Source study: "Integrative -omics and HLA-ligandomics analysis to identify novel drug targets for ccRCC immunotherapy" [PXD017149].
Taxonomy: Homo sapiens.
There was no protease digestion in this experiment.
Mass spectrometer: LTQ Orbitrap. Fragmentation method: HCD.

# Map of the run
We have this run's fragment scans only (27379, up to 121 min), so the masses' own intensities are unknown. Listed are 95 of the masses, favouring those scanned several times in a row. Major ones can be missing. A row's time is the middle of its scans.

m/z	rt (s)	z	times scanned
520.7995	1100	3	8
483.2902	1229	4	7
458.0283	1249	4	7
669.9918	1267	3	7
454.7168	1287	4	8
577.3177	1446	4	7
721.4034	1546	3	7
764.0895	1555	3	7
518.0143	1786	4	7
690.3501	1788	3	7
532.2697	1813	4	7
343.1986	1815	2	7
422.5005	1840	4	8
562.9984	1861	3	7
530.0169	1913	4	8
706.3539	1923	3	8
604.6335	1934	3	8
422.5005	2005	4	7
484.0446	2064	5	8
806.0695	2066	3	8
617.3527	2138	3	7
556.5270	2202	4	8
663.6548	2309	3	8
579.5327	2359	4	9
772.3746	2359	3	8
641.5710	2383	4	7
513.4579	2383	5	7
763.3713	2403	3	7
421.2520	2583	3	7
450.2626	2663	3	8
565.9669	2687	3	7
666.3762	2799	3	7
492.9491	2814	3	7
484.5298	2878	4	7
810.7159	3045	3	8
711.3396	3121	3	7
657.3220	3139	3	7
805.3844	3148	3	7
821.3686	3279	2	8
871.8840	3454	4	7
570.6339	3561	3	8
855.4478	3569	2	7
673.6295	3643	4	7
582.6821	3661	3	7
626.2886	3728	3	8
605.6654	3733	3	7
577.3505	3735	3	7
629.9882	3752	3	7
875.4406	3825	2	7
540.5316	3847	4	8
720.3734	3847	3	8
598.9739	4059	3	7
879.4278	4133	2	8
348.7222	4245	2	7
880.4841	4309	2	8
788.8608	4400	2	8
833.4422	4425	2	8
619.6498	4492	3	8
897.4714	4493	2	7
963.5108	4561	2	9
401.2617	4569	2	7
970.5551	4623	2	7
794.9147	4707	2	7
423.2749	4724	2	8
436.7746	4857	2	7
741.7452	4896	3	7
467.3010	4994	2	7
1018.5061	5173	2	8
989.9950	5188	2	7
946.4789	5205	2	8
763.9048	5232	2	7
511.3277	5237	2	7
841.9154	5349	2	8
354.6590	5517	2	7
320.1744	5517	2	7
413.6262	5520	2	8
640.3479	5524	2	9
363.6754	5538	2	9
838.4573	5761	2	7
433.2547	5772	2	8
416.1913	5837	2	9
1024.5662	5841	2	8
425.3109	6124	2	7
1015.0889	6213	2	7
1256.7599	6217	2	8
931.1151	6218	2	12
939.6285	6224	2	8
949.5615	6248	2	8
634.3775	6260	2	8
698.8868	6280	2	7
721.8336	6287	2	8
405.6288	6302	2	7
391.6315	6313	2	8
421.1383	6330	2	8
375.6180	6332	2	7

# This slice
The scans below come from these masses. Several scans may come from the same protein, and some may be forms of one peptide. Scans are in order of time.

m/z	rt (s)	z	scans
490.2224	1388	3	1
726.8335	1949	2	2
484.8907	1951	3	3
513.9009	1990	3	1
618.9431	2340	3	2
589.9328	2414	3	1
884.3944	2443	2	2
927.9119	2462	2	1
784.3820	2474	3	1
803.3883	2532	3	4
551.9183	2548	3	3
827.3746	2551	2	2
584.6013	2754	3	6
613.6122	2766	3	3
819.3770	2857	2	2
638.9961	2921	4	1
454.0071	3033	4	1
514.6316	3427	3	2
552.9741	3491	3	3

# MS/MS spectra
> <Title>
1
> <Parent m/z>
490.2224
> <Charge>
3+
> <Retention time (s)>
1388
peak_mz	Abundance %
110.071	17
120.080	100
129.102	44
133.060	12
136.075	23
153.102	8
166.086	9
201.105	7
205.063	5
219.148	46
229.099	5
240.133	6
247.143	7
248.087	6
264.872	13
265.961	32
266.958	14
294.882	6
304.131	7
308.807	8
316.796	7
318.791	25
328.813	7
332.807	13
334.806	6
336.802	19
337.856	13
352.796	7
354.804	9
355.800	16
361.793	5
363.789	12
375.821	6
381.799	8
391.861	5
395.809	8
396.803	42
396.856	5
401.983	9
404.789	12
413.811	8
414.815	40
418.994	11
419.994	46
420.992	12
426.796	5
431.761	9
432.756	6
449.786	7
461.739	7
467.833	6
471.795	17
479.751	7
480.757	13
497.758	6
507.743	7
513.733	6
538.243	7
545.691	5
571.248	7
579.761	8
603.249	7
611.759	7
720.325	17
Peaks accounted for: 133.06 [y1], 248.09 [y2], 538.24 [y9++], 611.76 [y10++], 247.14 [b2], 579.76 [y10-CH4SO++], 603.25 [y10-NH3++], 219.15 [a2], 304.13 [internal VM[+15.9949]G], 110.07 [H immonium], 120.08 [F immonium], 136.08 [Y immonium]
Peptide call: FVM[+15.9949]GVNHEKYDN 90%

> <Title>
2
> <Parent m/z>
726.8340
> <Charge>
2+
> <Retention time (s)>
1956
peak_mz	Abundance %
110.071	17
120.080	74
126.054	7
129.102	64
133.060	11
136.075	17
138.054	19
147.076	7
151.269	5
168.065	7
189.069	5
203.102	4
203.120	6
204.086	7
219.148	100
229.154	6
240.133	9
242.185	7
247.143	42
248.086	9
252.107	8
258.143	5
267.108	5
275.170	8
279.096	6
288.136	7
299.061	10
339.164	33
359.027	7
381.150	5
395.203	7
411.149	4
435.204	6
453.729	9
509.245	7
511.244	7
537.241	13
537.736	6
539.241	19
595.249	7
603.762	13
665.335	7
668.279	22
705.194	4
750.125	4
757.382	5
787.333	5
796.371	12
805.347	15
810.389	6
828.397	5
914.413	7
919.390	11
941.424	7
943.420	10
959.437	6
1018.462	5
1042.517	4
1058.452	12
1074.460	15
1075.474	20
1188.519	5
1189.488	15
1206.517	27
Against scan 1, the neutral mass is about 15.99 Da lighter. Shared peaks include that scan's b2, y1 and y2. Shifted by that mass, divided by the ion's charge: scan 1's y10++ to 603.76.
Peaks accounted for: 133.06 [y1], 248.09 [y2], 411.15 [y3], 539.24 [y4], 668.28 [y5], 805.35 [y6], 919.39 [y7], 1018.46 [y8], 1075.47 [y9], 1206.52 [y10], 603.76 [y10++], 247.14 [b2], 435.20 [b4], 914.41 [b8], 1042.52 [b9], 787.33 [y6-H2O], 1058.45 [y9-NH3], 1188.52 [y10-H2O], 1189.49 [y10-NH3], 595.25 [y10-NH3++], 219.15 [a2], 189.07 [internal MG], 240.13 [internal EK-H2O], 252.11 [internal NH], 258.14 [internal EK], 267.11 [internal HE], 279.10 [internal YD], 288.14 [internal VMG], 381.15 [internal NHE], 395.20 [internal HEK], 509.25 [internal NHEK], 110.07 [H immonium], 120.08 [F immonium], 136.08 [Y immonium]
Peptide call: FVMGVNHEKYDN 99%

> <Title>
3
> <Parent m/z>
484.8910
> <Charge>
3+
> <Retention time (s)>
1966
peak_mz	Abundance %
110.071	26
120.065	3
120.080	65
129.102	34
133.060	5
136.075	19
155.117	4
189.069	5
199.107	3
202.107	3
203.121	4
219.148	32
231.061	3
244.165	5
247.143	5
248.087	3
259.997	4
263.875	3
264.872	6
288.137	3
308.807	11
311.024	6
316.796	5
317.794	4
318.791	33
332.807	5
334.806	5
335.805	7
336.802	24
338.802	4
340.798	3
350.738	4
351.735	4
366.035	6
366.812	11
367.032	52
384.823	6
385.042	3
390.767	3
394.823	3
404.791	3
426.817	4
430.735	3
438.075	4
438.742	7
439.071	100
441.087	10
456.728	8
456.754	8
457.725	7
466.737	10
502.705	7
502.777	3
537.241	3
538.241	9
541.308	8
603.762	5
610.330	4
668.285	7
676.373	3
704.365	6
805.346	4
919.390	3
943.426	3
The same neutral mass as scan 2, in a different charge state and at about the same time. Recurring here: that scan's b2, y1, y2, y5, y6, y7 and y10++.
Peaks accounted for: 133.06 [y1], 248.09 [y2], 668.29 [y5], 805.35 [y6], 919.39 [y7], 538.24 [y9++], 603.76 [y10++], 247.14 [b2], 231.06 [y2-NH3], 219.15 [a2], 288.14 [internal VMG], 110.07 [H immonium], 120.08 [F immonium], 136.08 [Y immonium]
Peptide call: FVMGVNHEKYDN 99%

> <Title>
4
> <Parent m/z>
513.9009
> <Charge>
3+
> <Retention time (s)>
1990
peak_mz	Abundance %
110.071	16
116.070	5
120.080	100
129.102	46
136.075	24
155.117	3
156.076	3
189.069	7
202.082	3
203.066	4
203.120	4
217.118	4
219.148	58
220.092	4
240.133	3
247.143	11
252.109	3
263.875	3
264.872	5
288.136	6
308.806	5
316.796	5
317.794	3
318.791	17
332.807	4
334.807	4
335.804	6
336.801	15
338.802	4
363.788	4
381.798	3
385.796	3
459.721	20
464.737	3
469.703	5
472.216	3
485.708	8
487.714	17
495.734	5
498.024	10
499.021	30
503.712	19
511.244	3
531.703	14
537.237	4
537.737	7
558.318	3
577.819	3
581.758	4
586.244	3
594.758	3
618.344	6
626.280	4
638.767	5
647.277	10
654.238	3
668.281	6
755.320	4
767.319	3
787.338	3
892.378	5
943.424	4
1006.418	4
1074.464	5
Against scan 2, this peptide measures about 87.03 Da heavier. Recurring here: that scan's b2. Shifted by that mass: that scan's y1 to 220.09 (y2 here), y4 to 626.28 (y5 here), y5 to 755.32 (y6 here), y6 to 892.38 (y7 here), y7 to 1006.42 (y8 here).
Peaks accounted for: 220.09 [y2], 626.28 [y5], 755.32 [y6], 892.38 [y7], 1006.42 [y8], 503.71 [y8++], 581.76 [y10++], 647.28 [y11++], 247.14 [b2], 202.08 [y2-H2O], 203.07 [y2-NH3], 638.77 [y11-NH3++], 219.15 [a2], 189.07 [internal MG], 252.11 [internal NH], 288.14 [internal VMG], 110.07 [H immonium], 120.08 [F immonium], 136.08 [Y immonium]
Peptide call: FVMGVNHEKYDNS 99%

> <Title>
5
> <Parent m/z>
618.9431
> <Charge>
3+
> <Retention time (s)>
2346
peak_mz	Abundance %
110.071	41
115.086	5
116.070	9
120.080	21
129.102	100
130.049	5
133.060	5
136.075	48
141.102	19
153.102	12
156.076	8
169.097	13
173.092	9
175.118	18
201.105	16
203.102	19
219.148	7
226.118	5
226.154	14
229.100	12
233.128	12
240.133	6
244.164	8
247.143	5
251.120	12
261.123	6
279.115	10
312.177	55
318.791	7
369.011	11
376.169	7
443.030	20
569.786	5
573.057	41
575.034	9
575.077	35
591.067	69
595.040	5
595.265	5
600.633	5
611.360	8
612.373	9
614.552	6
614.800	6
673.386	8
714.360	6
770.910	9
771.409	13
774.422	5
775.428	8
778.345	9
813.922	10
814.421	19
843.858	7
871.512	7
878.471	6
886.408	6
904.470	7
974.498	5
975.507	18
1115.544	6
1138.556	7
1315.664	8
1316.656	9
Peaks accounted for: 778.35 [y13++], 843.86 [y14++], 595.27 [y15+++], 169.10 [b2], 141.10 [a2], 110.07 [H immonium], 120.08 [F immonium], 136.08 [Y immonium]
Peptide call: APMFVM[+15.9949]GVNHEKYDNS 55%

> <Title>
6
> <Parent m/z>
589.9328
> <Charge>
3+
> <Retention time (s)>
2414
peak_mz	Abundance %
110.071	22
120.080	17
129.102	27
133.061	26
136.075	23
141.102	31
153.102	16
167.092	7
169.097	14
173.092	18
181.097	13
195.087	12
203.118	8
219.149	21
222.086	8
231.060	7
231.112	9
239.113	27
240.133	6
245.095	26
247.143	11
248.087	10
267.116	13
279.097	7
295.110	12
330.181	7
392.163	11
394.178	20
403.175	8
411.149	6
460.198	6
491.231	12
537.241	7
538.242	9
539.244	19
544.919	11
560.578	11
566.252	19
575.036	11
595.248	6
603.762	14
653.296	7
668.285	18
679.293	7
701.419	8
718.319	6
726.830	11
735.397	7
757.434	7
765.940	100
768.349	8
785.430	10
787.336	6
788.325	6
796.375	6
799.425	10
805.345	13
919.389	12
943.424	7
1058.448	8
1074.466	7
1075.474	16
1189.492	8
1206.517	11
Against scan 1, this peptide measures about 299.13 Da heavier. Recurring here: scan 1's y1, y2 and y9++.
Peaks accounted for: 133.06 [y1], 248.09 [y2], 411.15 [y3], 539.24 [y4], 668.29 [y5], 805.35 [y6], 403.18 [y6++], 919.39 [y7], 460.20 [y7++], 1075.47 [y9], 538.24 [y9++], 1206.52 [y10], 603.76 [y10++], 653.30 [y11++], 726.83 [y12++], 566.25 [y14+++], 169.10 [b2], 231.06 [y2-NH3], 787.34 [y6-H2O], 788.33 [y6-NH3], 1058.45 [y9-NH3], 1189.49 [y10-NH3], 595.25 [y10-NH3++], 718.32 [y12-NH3++], 141.10 [a2], 219.15 [internal FV-CO], 245.10 [internal PM[+15.9949]], 247.14 [internal FV], 267.12 [internal M[+15.9949]F-CO], 279.10 [internal YD], 295.11 [internal M[+15.9949]F], 392.16 [internal PM[+15.9949]F], 394.18 [internal M[+15.9949]FV], 491.23 [internal PM[+15.9949]FV], 679.29 [internal PM[+15.9949]FVMG], 110.07 [H immonium], 120.08 [F immonium], 136.08 [Y immonium]
Peptide call: APM[+15.9949]FVMGVNHEKYDN 99%

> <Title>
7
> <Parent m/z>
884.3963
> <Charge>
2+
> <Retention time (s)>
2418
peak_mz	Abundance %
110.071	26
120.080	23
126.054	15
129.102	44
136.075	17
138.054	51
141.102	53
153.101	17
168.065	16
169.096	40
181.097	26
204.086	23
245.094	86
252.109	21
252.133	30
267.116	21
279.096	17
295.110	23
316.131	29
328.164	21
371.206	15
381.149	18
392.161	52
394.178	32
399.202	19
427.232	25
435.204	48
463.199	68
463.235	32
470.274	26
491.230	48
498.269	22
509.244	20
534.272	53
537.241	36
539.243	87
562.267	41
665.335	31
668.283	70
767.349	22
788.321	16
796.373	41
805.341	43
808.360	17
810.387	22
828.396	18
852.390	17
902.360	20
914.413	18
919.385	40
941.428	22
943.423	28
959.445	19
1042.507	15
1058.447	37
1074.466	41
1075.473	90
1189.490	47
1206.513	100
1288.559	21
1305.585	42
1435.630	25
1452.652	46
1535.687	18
Same neutral mass as scan 6, in a different charge state and at about the same time. Recurring here: that scan's b2, y4, y5, y6, y7, y9 and y10.
Peaks accounted for: 539.24 [y4], 668.28 [y5], 805.34 [y6], 919.39 [y7], 1075.47 [y9], 1206.51 [y10], 1305.59 [y11], 1452.65 [y12], 169.10 [b2], 316.13 [b3], 463.20 [b4], 562.27 [b5], 788.32 [y6-NH3], 902.36 [y7-NH3], 1058.45 [y9-NH3], 1189.49 [y10-NH3], 1288.56 [y11-NH3], 1435.63 [y12-NH3], 1535.69 [y13-CH4SO], 252.13 [b3-CH4SO], 399.20 [b4-CH4SO], 498.27 [b5-CH4SO], 141.10 [a2], 435.20 [a4], 534.27 [a5], 852.39 [precursor-CH4SO++], 245.09 [internal PM[+15.9949]], 252.11 [internal NH], 267.12 [internal M[+15.9949]F-CO], 279.10 [internal YD], 295.11 [internal M[+15.9949]F], 381.15 [internal NHE], 392.16 [internal PM[+15.9949]F], 394.18 [internal M[+15.9949]FV], 491.23 [internal PM[+15.9949]FV], 509.24 [internal NHEK], 110.07 [H immonium], 120.08 [F immonium], 136.08 [Y immonium]
Peptide call: APM[+15.9949]FVMGVNHEKYDN 99%

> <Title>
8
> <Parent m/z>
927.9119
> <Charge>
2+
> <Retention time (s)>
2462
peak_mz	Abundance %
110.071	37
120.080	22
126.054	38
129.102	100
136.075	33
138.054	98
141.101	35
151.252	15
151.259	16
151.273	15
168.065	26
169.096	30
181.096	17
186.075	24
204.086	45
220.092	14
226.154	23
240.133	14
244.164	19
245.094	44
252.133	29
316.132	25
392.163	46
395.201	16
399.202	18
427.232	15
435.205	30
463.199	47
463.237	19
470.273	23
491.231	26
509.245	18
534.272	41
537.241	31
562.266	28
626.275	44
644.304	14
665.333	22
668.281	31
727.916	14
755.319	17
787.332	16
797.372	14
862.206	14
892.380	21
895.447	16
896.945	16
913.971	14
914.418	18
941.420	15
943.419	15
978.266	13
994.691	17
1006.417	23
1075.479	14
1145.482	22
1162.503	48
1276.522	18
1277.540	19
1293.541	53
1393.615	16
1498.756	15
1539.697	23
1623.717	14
Compared with scan 7, this peptide measures about 87.03 Da heavier. Recurring here: scan 7's b2, b3, b4 and b5. Shifted by that mass: scan 7's y4 to 626.28 (y5 here), y5 to 755.32 (y6 here), y6 to 892.38 (y7 here), y7 to 1006.42 (y8 here), y9 to 1162.50 (y10 here).
Peaks accounted for: 220.09 [y2], 626.28 [y5], 755.32 [y6], 892.38 [y7], 1006.42 [y8], 1162.50 [y10], 1293.54 [y11], 169.10 [b2], 316.13 [b3], 463.20 [b4], 562.27 [b5], 1145.48 [y10-NH3], 1276.52 [y11-NH3], 252.13 [b3-CH4SO], 399.20 [b4-CH4SO], 141.10 [a2], 435.21 [a4], 534.27 [a5], 392.16 [internal PM[+15.9949]F], 395.20 [internal HEK], 491.23 [internal PM[+15.9949]FV], 509.25 [internal NHEK], 110.07 [H immonium], 120.08 [F immonium], 136.08 [Y immonium]
Peptide call: APM[+15.9949]FVMGVNHEKYDNS 99%

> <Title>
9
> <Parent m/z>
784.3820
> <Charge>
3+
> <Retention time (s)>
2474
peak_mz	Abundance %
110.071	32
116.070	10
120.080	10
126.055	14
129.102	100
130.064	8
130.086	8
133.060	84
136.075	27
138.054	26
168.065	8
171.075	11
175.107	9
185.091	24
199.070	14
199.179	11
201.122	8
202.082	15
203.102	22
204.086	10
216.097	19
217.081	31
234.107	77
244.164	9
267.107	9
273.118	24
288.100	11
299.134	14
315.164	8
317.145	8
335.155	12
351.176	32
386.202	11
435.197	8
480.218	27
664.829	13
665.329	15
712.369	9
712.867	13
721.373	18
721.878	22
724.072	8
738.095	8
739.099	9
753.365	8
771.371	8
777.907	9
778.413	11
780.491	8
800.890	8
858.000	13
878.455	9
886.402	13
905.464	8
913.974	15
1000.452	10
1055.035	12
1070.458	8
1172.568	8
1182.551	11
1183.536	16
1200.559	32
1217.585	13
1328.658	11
Peaks accounted for: 133.06 [y1], 234.11 [y2], 335.16 [y3], 351.18 [b3], 480.22 [b4], 771.37 [b6], 886.40 [b7], 1000.45 [b8], 1200.56 [b10], 1328.66 [b11], 664.83 [b11++], 721.37 [b12++], 777.91 [b13++], 878.46 [b15++], 913.97 [b16++], 216.10 [y2-H2O], 217.08 [y2-NH3], 317.15 [y3-H2O], 753.37 [b6-H2O], 1070.46 [b9-NH3], 1182.55 [b10-H2O], 1183.54 [b10-NH3], 712.37 [b12-H2O++], 905.46 [b16-NH3++], 1172.57 [a10], 175.11 [internal TT-CO], 185.09 [internal TT-H2O], 201.12 [internal SL], 202.08 [internal NS], 203.10 [internal TT], 267.11 [internal HE], 273.12 [internal SNA], 315.16 [internal NSL], 386.20 [internal ISNA], 110.07 [H immonium], 136.08 [Y immonium], 665.33 [b11++ isotope], 712.87 [b12-H2O++ isotope], 721.88 [b12++ isotope], 778.41 [b13++ isotope]
Peptide call: VNHEKYDNSLKIISNASCTTN 99%

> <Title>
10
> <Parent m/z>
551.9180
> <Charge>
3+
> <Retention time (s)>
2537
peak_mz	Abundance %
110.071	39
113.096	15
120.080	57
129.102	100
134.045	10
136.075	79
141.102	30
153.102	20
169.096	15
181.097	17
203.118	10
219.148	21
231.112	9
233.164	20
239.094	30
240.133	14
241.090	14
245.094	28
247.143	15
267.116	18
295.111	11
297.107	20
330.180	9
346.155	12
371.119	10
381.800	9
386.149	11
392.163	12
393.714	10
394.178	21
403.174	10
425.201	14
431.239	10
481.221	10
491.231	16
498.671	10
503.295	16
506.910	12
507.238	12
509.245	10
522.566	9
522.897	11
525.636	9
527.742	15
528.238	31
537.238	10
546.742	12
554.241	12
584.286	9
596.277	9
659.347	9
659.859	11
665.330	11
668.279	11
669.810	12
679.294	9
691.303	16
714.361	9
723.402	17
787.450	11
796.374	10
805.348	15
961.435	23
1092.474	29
Against scan 6, the neutral mass is about 114.04 Da lighter. The peaks in common include that scan's b2. Shifted by that mass: that scan's y2 to 134.05 (y1 here), y3 to 297.11 (y2 here), y4 to 425.20 (y3 here), y5 to 554.24 (y4 here), y6 to 691.30 (y5 here).
Peaks accounted for: 134.05 [y1], 297.11 [y2], 425.20 [y3], 554.24 [y4], 691.30 [y5], 346.16 [y5++], 805.35 [y6], 403.17 [y6++], 961.44 [y8], 481.22 [y8++], 1092.47 [y9], 546.74 [y9++], 596.28 [y10++], 669.81 [y11++], 528.24 [y13+++], 169.10 [b2], 141.10 [a2], 392.16 [internal PM[+15.9949]F], 394.18 [internal M[+15.9949]FV], 491.23 [internal PM[+15.9949]FV], 509.25 [internal NHEK], 679.29 [internal PM[+15.9949]FVMG], 110.07 [H immonium], 120.08 [F immonium], 136.08 [Y immonium]
Peptide call: APM[+15.9949]FVMGVNHEKYD 99%

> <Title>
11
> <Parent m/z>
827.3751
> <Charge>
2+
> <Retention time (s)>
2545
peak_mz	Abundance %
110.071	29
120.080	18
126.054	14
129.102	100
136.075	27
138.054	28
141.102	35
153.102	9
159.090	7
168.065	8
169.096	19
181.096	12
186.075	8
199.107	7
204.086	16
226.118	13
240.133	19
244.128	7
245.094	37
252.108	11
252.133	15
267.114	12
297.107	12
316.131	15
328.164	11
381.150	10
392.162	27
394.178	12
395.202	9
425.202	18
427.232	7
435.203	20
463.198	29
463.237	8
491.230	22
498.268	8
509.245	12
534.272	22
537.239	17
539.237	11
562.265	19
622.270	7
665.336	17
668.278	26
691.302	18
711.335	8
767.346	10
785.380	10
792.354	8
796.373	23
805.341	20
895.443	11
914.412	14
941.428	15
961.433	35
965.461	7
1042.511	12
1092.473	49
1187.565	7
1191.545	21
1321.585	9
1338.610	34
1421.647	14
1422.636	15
Same neutral mass as scan 10, at another charge and at about the same time. Shared peaks include that scan's b2, y2, y3, y5, y6, y8 and y9.
Peaks accounted for: 297.11 [y2], 425.20 [y3], 691.30 [y5], 805.34 [y6], 961.43 [y8], 1092.47 [y9], 1191.55 [y10], 1338.61 [y11], 169.10 [b2], 316.13 [b3], 463.20 [b4], 562.27 [b5], 1321.59 [y11-NH3], 1421.65 [y12-CH4SO], 252.13 [b3-CH4SO], 498.27 [b5-CH4SO], 141.10 [a2], 435.20 [a4], 534.27 [a5], 381.15 [internal NHE], 392.16 [internal PM[+15.9949]F], 394.18 [internal M[+15.9949]FV], 395.20 [internal HEK], 491.23 [internal PM[+15.9949]FV], 509.25 [internal NHEK], 622.27 [internal PM[+15.9949]FVM], 110.07 [H immonium], 120.08 [F immonium], 136.08 [Y immonium]
Peptide call: APM[+15.9949]FVMGVNHEKYD 99%

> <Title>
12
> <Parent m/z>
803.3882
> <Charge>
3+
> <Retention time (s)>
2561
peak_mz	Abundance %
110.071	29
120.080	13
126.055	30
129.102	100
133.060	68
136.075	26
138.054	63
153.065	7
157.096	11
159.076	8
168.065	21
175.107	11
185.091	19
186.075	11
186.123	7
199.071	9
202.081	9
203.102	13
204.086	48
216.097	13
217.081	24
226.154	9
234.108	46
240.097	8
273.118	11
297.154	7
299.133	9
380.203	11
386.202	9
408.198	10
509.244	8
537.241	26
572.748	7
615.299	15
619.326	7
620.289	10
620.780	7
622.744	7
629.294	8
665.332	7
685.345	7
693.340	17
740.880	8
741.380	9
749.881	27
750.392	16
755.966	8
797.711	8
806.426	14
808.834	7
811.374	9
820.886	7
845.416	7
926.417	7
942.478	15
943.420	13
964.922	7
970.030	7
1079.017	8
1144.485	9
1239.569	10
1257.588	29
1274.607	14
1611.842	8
Relative to scan 9, this peptide measures about 57.02 Da heavier. Recurring here: scan 9's y1 and y2. Shifted by that mass, divided by the ion's charge: that scan's b3 to 408.20 (b4 here), b4 to 537.24 (b5 here), b7 to 943.42 (b8 here), b10 to 1257.59 (b11 here), b11++ to 693.34 (b12++ here).
Peaks accounted for: 133.06 [y1], 234.11 [y2], 157.10 [b2], 408.20 [b4], 537.24 [b5], 665.33 [b6], 943.42 [b8], 1144.49 [b10], 572.75 [b10++], 1257.59 [b11], 629.29 [b11++], 693.34 [b12++], 749.88 [b13++], 1611.84 [b14], 806.43 [b14++], 942.48 [b17++], 216.10 [y2-H2O], 217.08 [y2-NH3], 811.37 [b7-NH3], 1239.57 [b11-H2O], 620.29 [b11-H2O++], 620.78 [b11-NH3++], 740.88 [b13-H2O++], 1079.02 [b20-H2O++], 129.10 [a2], 380.20 [a4], 509.24 [a5], 797.71 [precursor-NH3+++], 159.08 [internal AS], 175.11 [internal TT-CO], 185.09 [internal TT-H2O], 202.08 [internal NS], 203.10 [internal TT], 273.12 [internal SNA], 386.20 [internal ISNA], 110.07 [H immonium], 136.08 [Y immonium], 741.38 [b13-H2O++ isotope]
Peptide call: GVNHEKYDNSLKIISNASCTTN 99%

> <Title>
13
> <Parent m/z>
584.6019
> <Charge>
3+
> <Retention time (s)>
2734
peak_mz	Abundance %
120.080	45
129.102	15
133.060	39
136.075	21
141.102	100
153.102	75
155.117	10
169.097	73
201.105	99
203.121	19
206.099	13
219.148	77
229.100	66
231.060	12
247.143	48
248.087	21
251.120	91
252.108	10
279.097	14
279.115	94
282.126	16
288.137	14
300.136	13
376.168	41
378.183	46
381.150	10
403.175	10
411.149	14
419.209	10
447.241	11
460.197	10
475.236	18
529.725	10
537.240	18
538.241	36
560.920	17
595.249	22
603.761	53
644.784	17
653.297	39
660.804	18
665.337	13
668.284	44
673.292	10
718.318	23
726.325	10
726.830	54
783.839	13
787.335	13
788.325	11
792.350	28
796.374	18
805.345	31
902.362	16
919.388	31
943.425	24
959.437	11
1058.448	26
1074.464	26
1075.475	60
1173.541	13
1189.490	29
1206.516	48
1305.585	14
Compared with scan 6, this peptide measures about 15.99 Da lighter. Shared peaks include scan 6's y7, y7++, y9, y9++, y10, y10++, y11++ and y12++. Moved by the same mass, divided by the ion's charge: scan 6's y14+++ to 560.92.
Peaks accounted for: 133.06 [y1], 248.09 [y2], 411.15 [y3], 668.28 [y5], 805.35 [y6], 403.18 [y6++], 919.39 [y7], 460.20 [y7++], 1075.48 [y9], 538.24 [y9++], 1206.52 [y10], 603.76 [y10++], 1305.59 [y11], 653.30 [y11++], 726.83 [y12++], 792.35 [y13++], 560.92 [y14+++], 169.10 [b2], 300.14 [b3], 231.06 [y2-NH3], 787.34 [y6-H2O], 788.33 [y6-NH3], 902.36 [y7-NH3], 1058.45 [y9-NH3], 529.73 [y9-NH3++], 1189.49 [y10-NH3], 595.25 [y10-NH3++], 644.78 [y11-NH3++], 718.32 [y12-NH3++], 783.84 [y13-NH3++], 282.13 [b3-H2O], 141.10 [a2], 201.11 [internal PM-CO], 219.15 [internal FV-CO], 229.10 [internal PM], 247.14 [internal FV], 251.12 [internal MF-CO], 252.11 [internal NH], 279.10 [internal YD], 279.12 [internal MF], 288.14 [internal VMG], 376.17 [internal PMF], 378.18 [internal MFV], 381.15 [internal NHE], 475.24 [internal PMFV], 120.08 [F immonium], 136.08 [Y immonium]
Peptide call: APMFVMGVNHEKYDN 99%

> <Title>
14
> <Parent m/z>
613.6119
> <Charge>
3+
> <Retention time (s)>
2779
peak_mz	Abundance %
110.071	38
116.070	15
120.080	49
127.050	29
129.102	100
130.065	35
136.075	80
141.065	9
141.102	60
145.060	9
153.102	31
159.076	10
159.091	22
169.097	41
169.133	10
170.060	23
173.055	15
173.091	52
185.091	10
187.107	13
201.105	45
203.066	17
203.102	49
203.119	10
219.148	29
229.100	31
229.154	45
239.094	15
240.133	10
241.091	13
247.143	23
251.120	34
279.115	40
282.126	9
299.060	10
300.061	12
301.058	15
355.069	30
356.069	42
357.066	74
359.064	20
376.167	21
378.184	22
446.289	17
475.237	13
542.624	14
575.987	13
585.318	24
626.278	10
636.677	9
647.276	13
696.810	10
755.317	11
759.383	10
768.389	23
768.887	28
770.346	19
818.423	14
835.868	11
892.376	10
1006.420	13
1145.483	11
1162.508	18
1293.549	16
Against scan 8, this peptide measures about 16.00 Da lighter. Shared peaks include scan 8's b2, y5, y6, y7, y8, y10 and y11.
Peaks accounted for: 626.28 [y5], 755.32 [y6], 892.38 [y7], 1006.42 [y8], 1162.51 [y10], 1293.55 [y11], 647.28 [y11++], 696.81 [y12++], 770.35 [y13++], 835.87 [y14++], 169.10 [b2], 203.07 [y2-NH3], 1145.48 [y10-NH3], 282.13 [b3-H2O], 141.10 [a2], 376.17 [internal PMF], 378.18 [internal MFV], 475.24 [internal PMFV], 110.07 [H immonium], 120.08 [F immonium], 136.08 [Y immonium]
Peptide call: APMFVMGVNHEKYDNS 99%

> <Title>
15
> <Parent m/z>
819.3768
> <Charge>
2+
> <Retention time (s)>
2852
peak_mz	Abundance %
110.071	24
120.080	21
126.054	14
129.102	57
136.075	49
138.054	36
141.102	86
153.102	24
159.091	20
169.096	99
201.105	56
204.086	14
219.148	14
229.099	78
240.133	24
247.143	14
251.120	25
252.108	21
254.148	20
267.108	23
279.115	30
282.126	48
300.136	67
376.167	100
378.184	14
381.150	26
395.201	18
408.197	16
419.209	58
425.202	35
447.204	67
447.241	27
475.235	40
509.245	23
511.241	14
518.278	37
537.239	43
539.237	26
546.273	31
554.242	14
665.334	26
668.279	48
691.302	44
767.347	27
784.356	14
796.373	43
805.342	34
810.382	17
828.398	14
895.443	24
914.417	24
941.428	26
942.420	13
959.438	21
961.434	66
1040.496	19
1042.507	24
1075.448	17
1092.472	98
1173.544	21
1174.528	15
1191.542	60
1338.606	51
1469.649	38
Compared with scan 10, the neutral mass is about 15.99 Da lighter. Recurring here: that scan's b2, y3, y4, y5, y6, y8 and y9.
Peaks accounted for: 425.20 [y3], 554.24 [y4], 691.30 [y5], 805.34 [y6], 961.43 [y8], 1092.47 [y9], 1191.54 [y10], 1338.61 [y11], 1469.65 [y12], 169.10 [b2], 300.14 [b3], 447.20 [b4], 546.27 [b5], 1075.45 [y9-NH3], 282.13 [b3-H2O], 141.10 [a2], 419.21 [a4], 518.28 [a5], 201.11 [internal PM-CO], 219.15 [internal FV-CO], 229.10 [internal PM], 247.14 [internal FV], 251.12 [internal MF-CO], 252.11 [internal NH], 267.11 [internal HE], 279.12 [internal MF], 376.17 [internal PMF], 378.18 [internal MFV], 381.15 [internal NHE], 395.20 [internal HEK], 408.20 [internal GVNH], 475.24 [internal PMFV], 509.25 [internal NHEK], 110.07 [H immonium], 120.08 [F immonium], 136.08 [Y immonium]
Peptide call: APMFVMGVNHEKYD 99%

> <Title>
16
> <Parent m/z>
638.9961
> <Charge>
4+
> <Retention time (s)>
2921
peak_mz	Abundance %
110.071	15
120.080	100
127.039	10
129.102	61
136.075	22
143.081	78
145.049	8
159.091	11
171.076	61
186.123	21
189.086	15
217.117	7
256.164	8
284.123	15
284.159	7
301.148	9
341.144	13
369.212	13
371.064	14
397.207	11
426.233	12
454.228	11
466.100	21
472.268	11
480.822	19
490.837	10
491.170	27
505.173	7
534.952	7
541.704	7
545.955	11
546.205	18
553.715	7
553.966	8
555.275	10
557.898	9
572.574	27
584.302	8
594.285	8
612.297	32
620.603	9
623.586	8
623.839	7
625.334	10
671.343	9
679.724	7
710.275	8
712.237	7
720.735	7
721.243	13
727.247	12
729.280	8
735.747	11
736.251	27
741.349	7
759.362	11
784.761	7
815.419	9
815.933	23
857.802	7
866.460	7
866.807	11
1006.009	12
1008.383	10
Peaks accounted for: none
Peptide call: no confident match

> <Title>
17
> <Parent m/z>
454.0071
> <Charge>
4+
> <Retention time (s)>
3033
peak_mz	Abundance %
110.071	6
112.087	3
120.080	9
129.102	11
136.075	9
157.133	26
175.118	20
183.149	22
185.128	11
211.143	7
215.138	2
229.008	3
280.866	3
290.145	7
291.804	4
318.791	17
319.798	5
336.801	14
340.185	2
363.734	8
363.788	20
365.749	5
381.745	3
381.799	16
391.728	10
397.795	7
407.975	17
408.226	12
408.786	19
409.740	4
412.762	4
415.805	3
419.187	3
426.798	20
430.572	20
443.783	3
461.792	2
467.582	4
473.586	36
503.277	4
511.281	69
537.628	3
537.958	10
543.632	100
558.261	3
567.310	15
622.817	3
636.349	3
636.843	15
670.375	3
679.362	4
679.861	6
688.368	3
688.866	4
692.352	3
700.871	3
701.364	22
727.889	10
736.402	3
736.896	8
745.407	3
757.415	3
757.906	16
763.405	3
Peaks accounted for: 175.12 [y1], 290.15 [y2], 419.19 [y3], 503.28 [y8++], 430.57 [y11+++], 473.59 [y12+++], 511.28 [y13+++], 543.63 [y14+++], 407.98 [y14++++], 567.31 [y15+++], 185.13 [b2], 558.26 [y4-NH3], 636.35 [y11-H2O++], 636.84 [y11-NH3++], 700.87 [y12-H2O++], 701.36 [y12-NH3++], 757.42 [y13-H2O++], 757.91 [y13-NH3++], 157.13 [a2], 183.15 [internal PL-CO], 211.14 [internal PL], 340.19 [internal PLE], 112.09 [R-NH3 immonium], 120.08 [F immonium], 408.23 [y14++++ isotope]
Peptide call: LAPLEGARFALVREDR 99%

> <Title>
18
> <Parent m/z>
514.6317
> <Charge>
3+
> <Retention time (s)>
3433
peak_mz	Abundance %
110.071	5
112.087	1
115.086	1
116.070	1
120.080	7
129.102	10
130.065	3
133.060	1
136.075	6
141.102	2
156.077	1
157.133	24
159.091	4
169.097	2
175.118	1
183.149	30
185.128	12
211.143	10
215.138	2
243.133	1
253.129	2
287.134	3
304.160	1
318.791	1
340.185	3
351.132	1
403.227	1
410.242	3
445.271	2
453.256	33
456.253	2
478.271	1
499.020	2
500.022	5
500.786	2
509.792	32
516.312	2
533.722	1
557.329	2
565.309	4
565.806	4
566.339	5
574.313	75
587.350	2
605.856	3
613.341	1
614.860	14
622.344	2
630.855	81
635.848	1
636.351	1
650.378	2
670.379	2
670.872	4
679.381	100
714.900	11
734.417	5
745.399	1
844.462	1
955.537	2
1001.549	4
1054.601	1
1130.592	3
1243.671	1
Peaks accounted for: 304.16 [y2], 403.23 [y3], 516.31 [y4], 587.35 [y5], 734.42 [y6], 509.79 [y9++], 574.31 [y10++], 630.86 [y11++], 679.38 [y12++], 453.26 [y12+++], 714.90 [y13++], 185.13 [b2], 955.54 [b9], 478.27 [b9++], 287.13 [y2-NH3], 1001.55 [y9-NH3], 500.79 [y9-H2O++], 1130.59 [y10-NH3], 565.31 [y10-H2O++], 1243.67 [y11-NH3], 622.34 [y11-NH3++], 670.38 [y12-H2O++], 670.87 [y12-NH3++], 157.13 [a2], 141.10 [internal AP-CO], 169.10 [internal AP], 183.15 [internal PL-CO], 211.14 [internal PL], 215.14 [internal LE-CO], 243.13 [internal LE], 340.19 [internal PLE], 112.09 [R-NH3 immonium], 120.08 [F immonium], 565.81 [y10-H2O++ isotope]
Peptide call: LAPLEGARFALVRE 99%

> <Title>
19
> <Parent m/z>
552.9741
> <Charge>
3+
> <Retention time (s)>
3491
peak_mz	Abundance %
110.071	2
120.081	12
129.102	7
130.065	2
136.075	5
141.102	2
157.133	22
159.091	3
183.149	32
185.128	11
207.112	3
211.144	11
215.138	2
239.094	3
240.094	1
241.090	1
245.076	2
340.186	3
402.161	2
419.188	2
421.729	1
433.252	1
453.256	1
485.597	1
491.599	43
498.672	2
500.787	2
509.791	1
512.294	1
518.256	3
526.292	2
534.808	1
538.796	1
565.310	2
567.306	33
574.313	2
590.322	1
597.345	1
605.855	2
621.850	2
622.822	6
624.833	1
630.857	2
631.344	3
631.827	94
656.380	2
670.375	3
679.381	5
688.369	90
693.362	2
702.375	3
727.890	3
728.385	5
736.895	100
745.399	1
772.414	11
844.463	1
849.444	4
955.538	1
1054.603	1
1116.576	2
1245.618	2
Against scan 18, the neutral mass is about 115.03 Da heavier. Shared peaks include scan 18's b2 and b9. Shifted by that mass: that scan's y2 to 419.19 (y3 here), y3 to 518.26 (y4 here), y4 to 631.34 (y5 here), y5 to 702.38 (y6 here), y6 to 849.44 (y7 here).
Peaks accounted for: 419.19 [y3], 518.26 [y4], 631.34 [y5], 702.38 [y6], 849.44 [y7], 538.80 [y9++], 567.31 [y10++], 631.83 [y11++], 688.37 [y12++], 736.90 [y13++], 491.60 [y13+++], 772.41 [y14++], 185.13 [b2], 955.54 [b9], 245.08 [y2-H2O], 402.16 [y3-NH3], 1116.58 [y10-NH3], 1245.62 [y11-NH3], 622.82 [y11-H2O++], 727.89 [y13-H2O++], 728.39 [y13-NH3++], 157.13 [a2], 183.15 [internal PL-CO], 211.14 [internal PL], 340.19 [internal PLE], 120.08 [F immonium]
Peptide call: LAPLEGARFALVRED 99%

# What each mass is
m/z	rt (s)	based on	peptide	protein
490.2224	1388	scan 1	FVM[+15.9949]GVNHEKYDN	GAPDH
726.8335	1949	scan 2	FVMGVNHEKYDN	GAPDH
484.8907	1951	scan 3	FVMGVNHEKYDN	GAPDH
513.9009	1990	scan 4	FVMGVNHEKYDNS	GAPDH
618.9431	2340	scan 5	APMFVM[+15.9949]GVNHEKYDNS (uncertain)	GAPDH, if the peptide is right
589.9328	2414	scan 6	APM[+15.9949]FVMGVNHEKYDN	GAPDH
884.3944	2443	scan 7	APM[+15.9949]FVMGVNHEKYDN	GAPDH
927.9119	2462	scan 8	APM[+15.9949]FVMGVNHEKYDNS	GAPDH
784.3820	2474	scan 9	VNHEKYDNSLKIISNASCTTN	GAPDH
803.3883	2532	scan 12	GVNHEKYDNSLKIISNASCTTN	GAPDH
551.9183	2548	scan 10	APM[+15.9949]FVMGVNHEKYD	GAPDH
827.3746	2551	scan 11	APM[+15.9949]FVMGVNHEKYD	GAPDH
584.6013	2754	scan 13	APMFVMGVNHEKYDN	GAPDH
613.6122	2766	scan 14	APMFVMGVNHEKYDNS	GAPDH
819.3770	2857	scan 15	APMFVMGVNHEKYD	GAPDH
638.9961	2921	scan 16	unknown	-
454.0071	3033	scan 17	LAPLEGARFALVREDR	A1BG
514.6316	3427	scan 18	LAPLEGARFALVRE	A1BG
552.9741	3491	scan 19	LAPLEGARFALVRED	A1BG

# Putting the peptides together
- Scans 1, 2, 3, 4, 6, 7, 8, 9, 10, 11, 12, 13, 14 and 15: 7 peptides of Glyceraldehyde-3-phosphate dehydrogenase (GAPDH, P04406). These scans cover residues 128-155 of its 335 residues. Scan 5 may belong here too.
- Scans 17, 18 and 19: 3 peptides of Alpha-1B-glycoprotein (A1BG, P04217). These scans cover residues 326-341 of its 495 residues.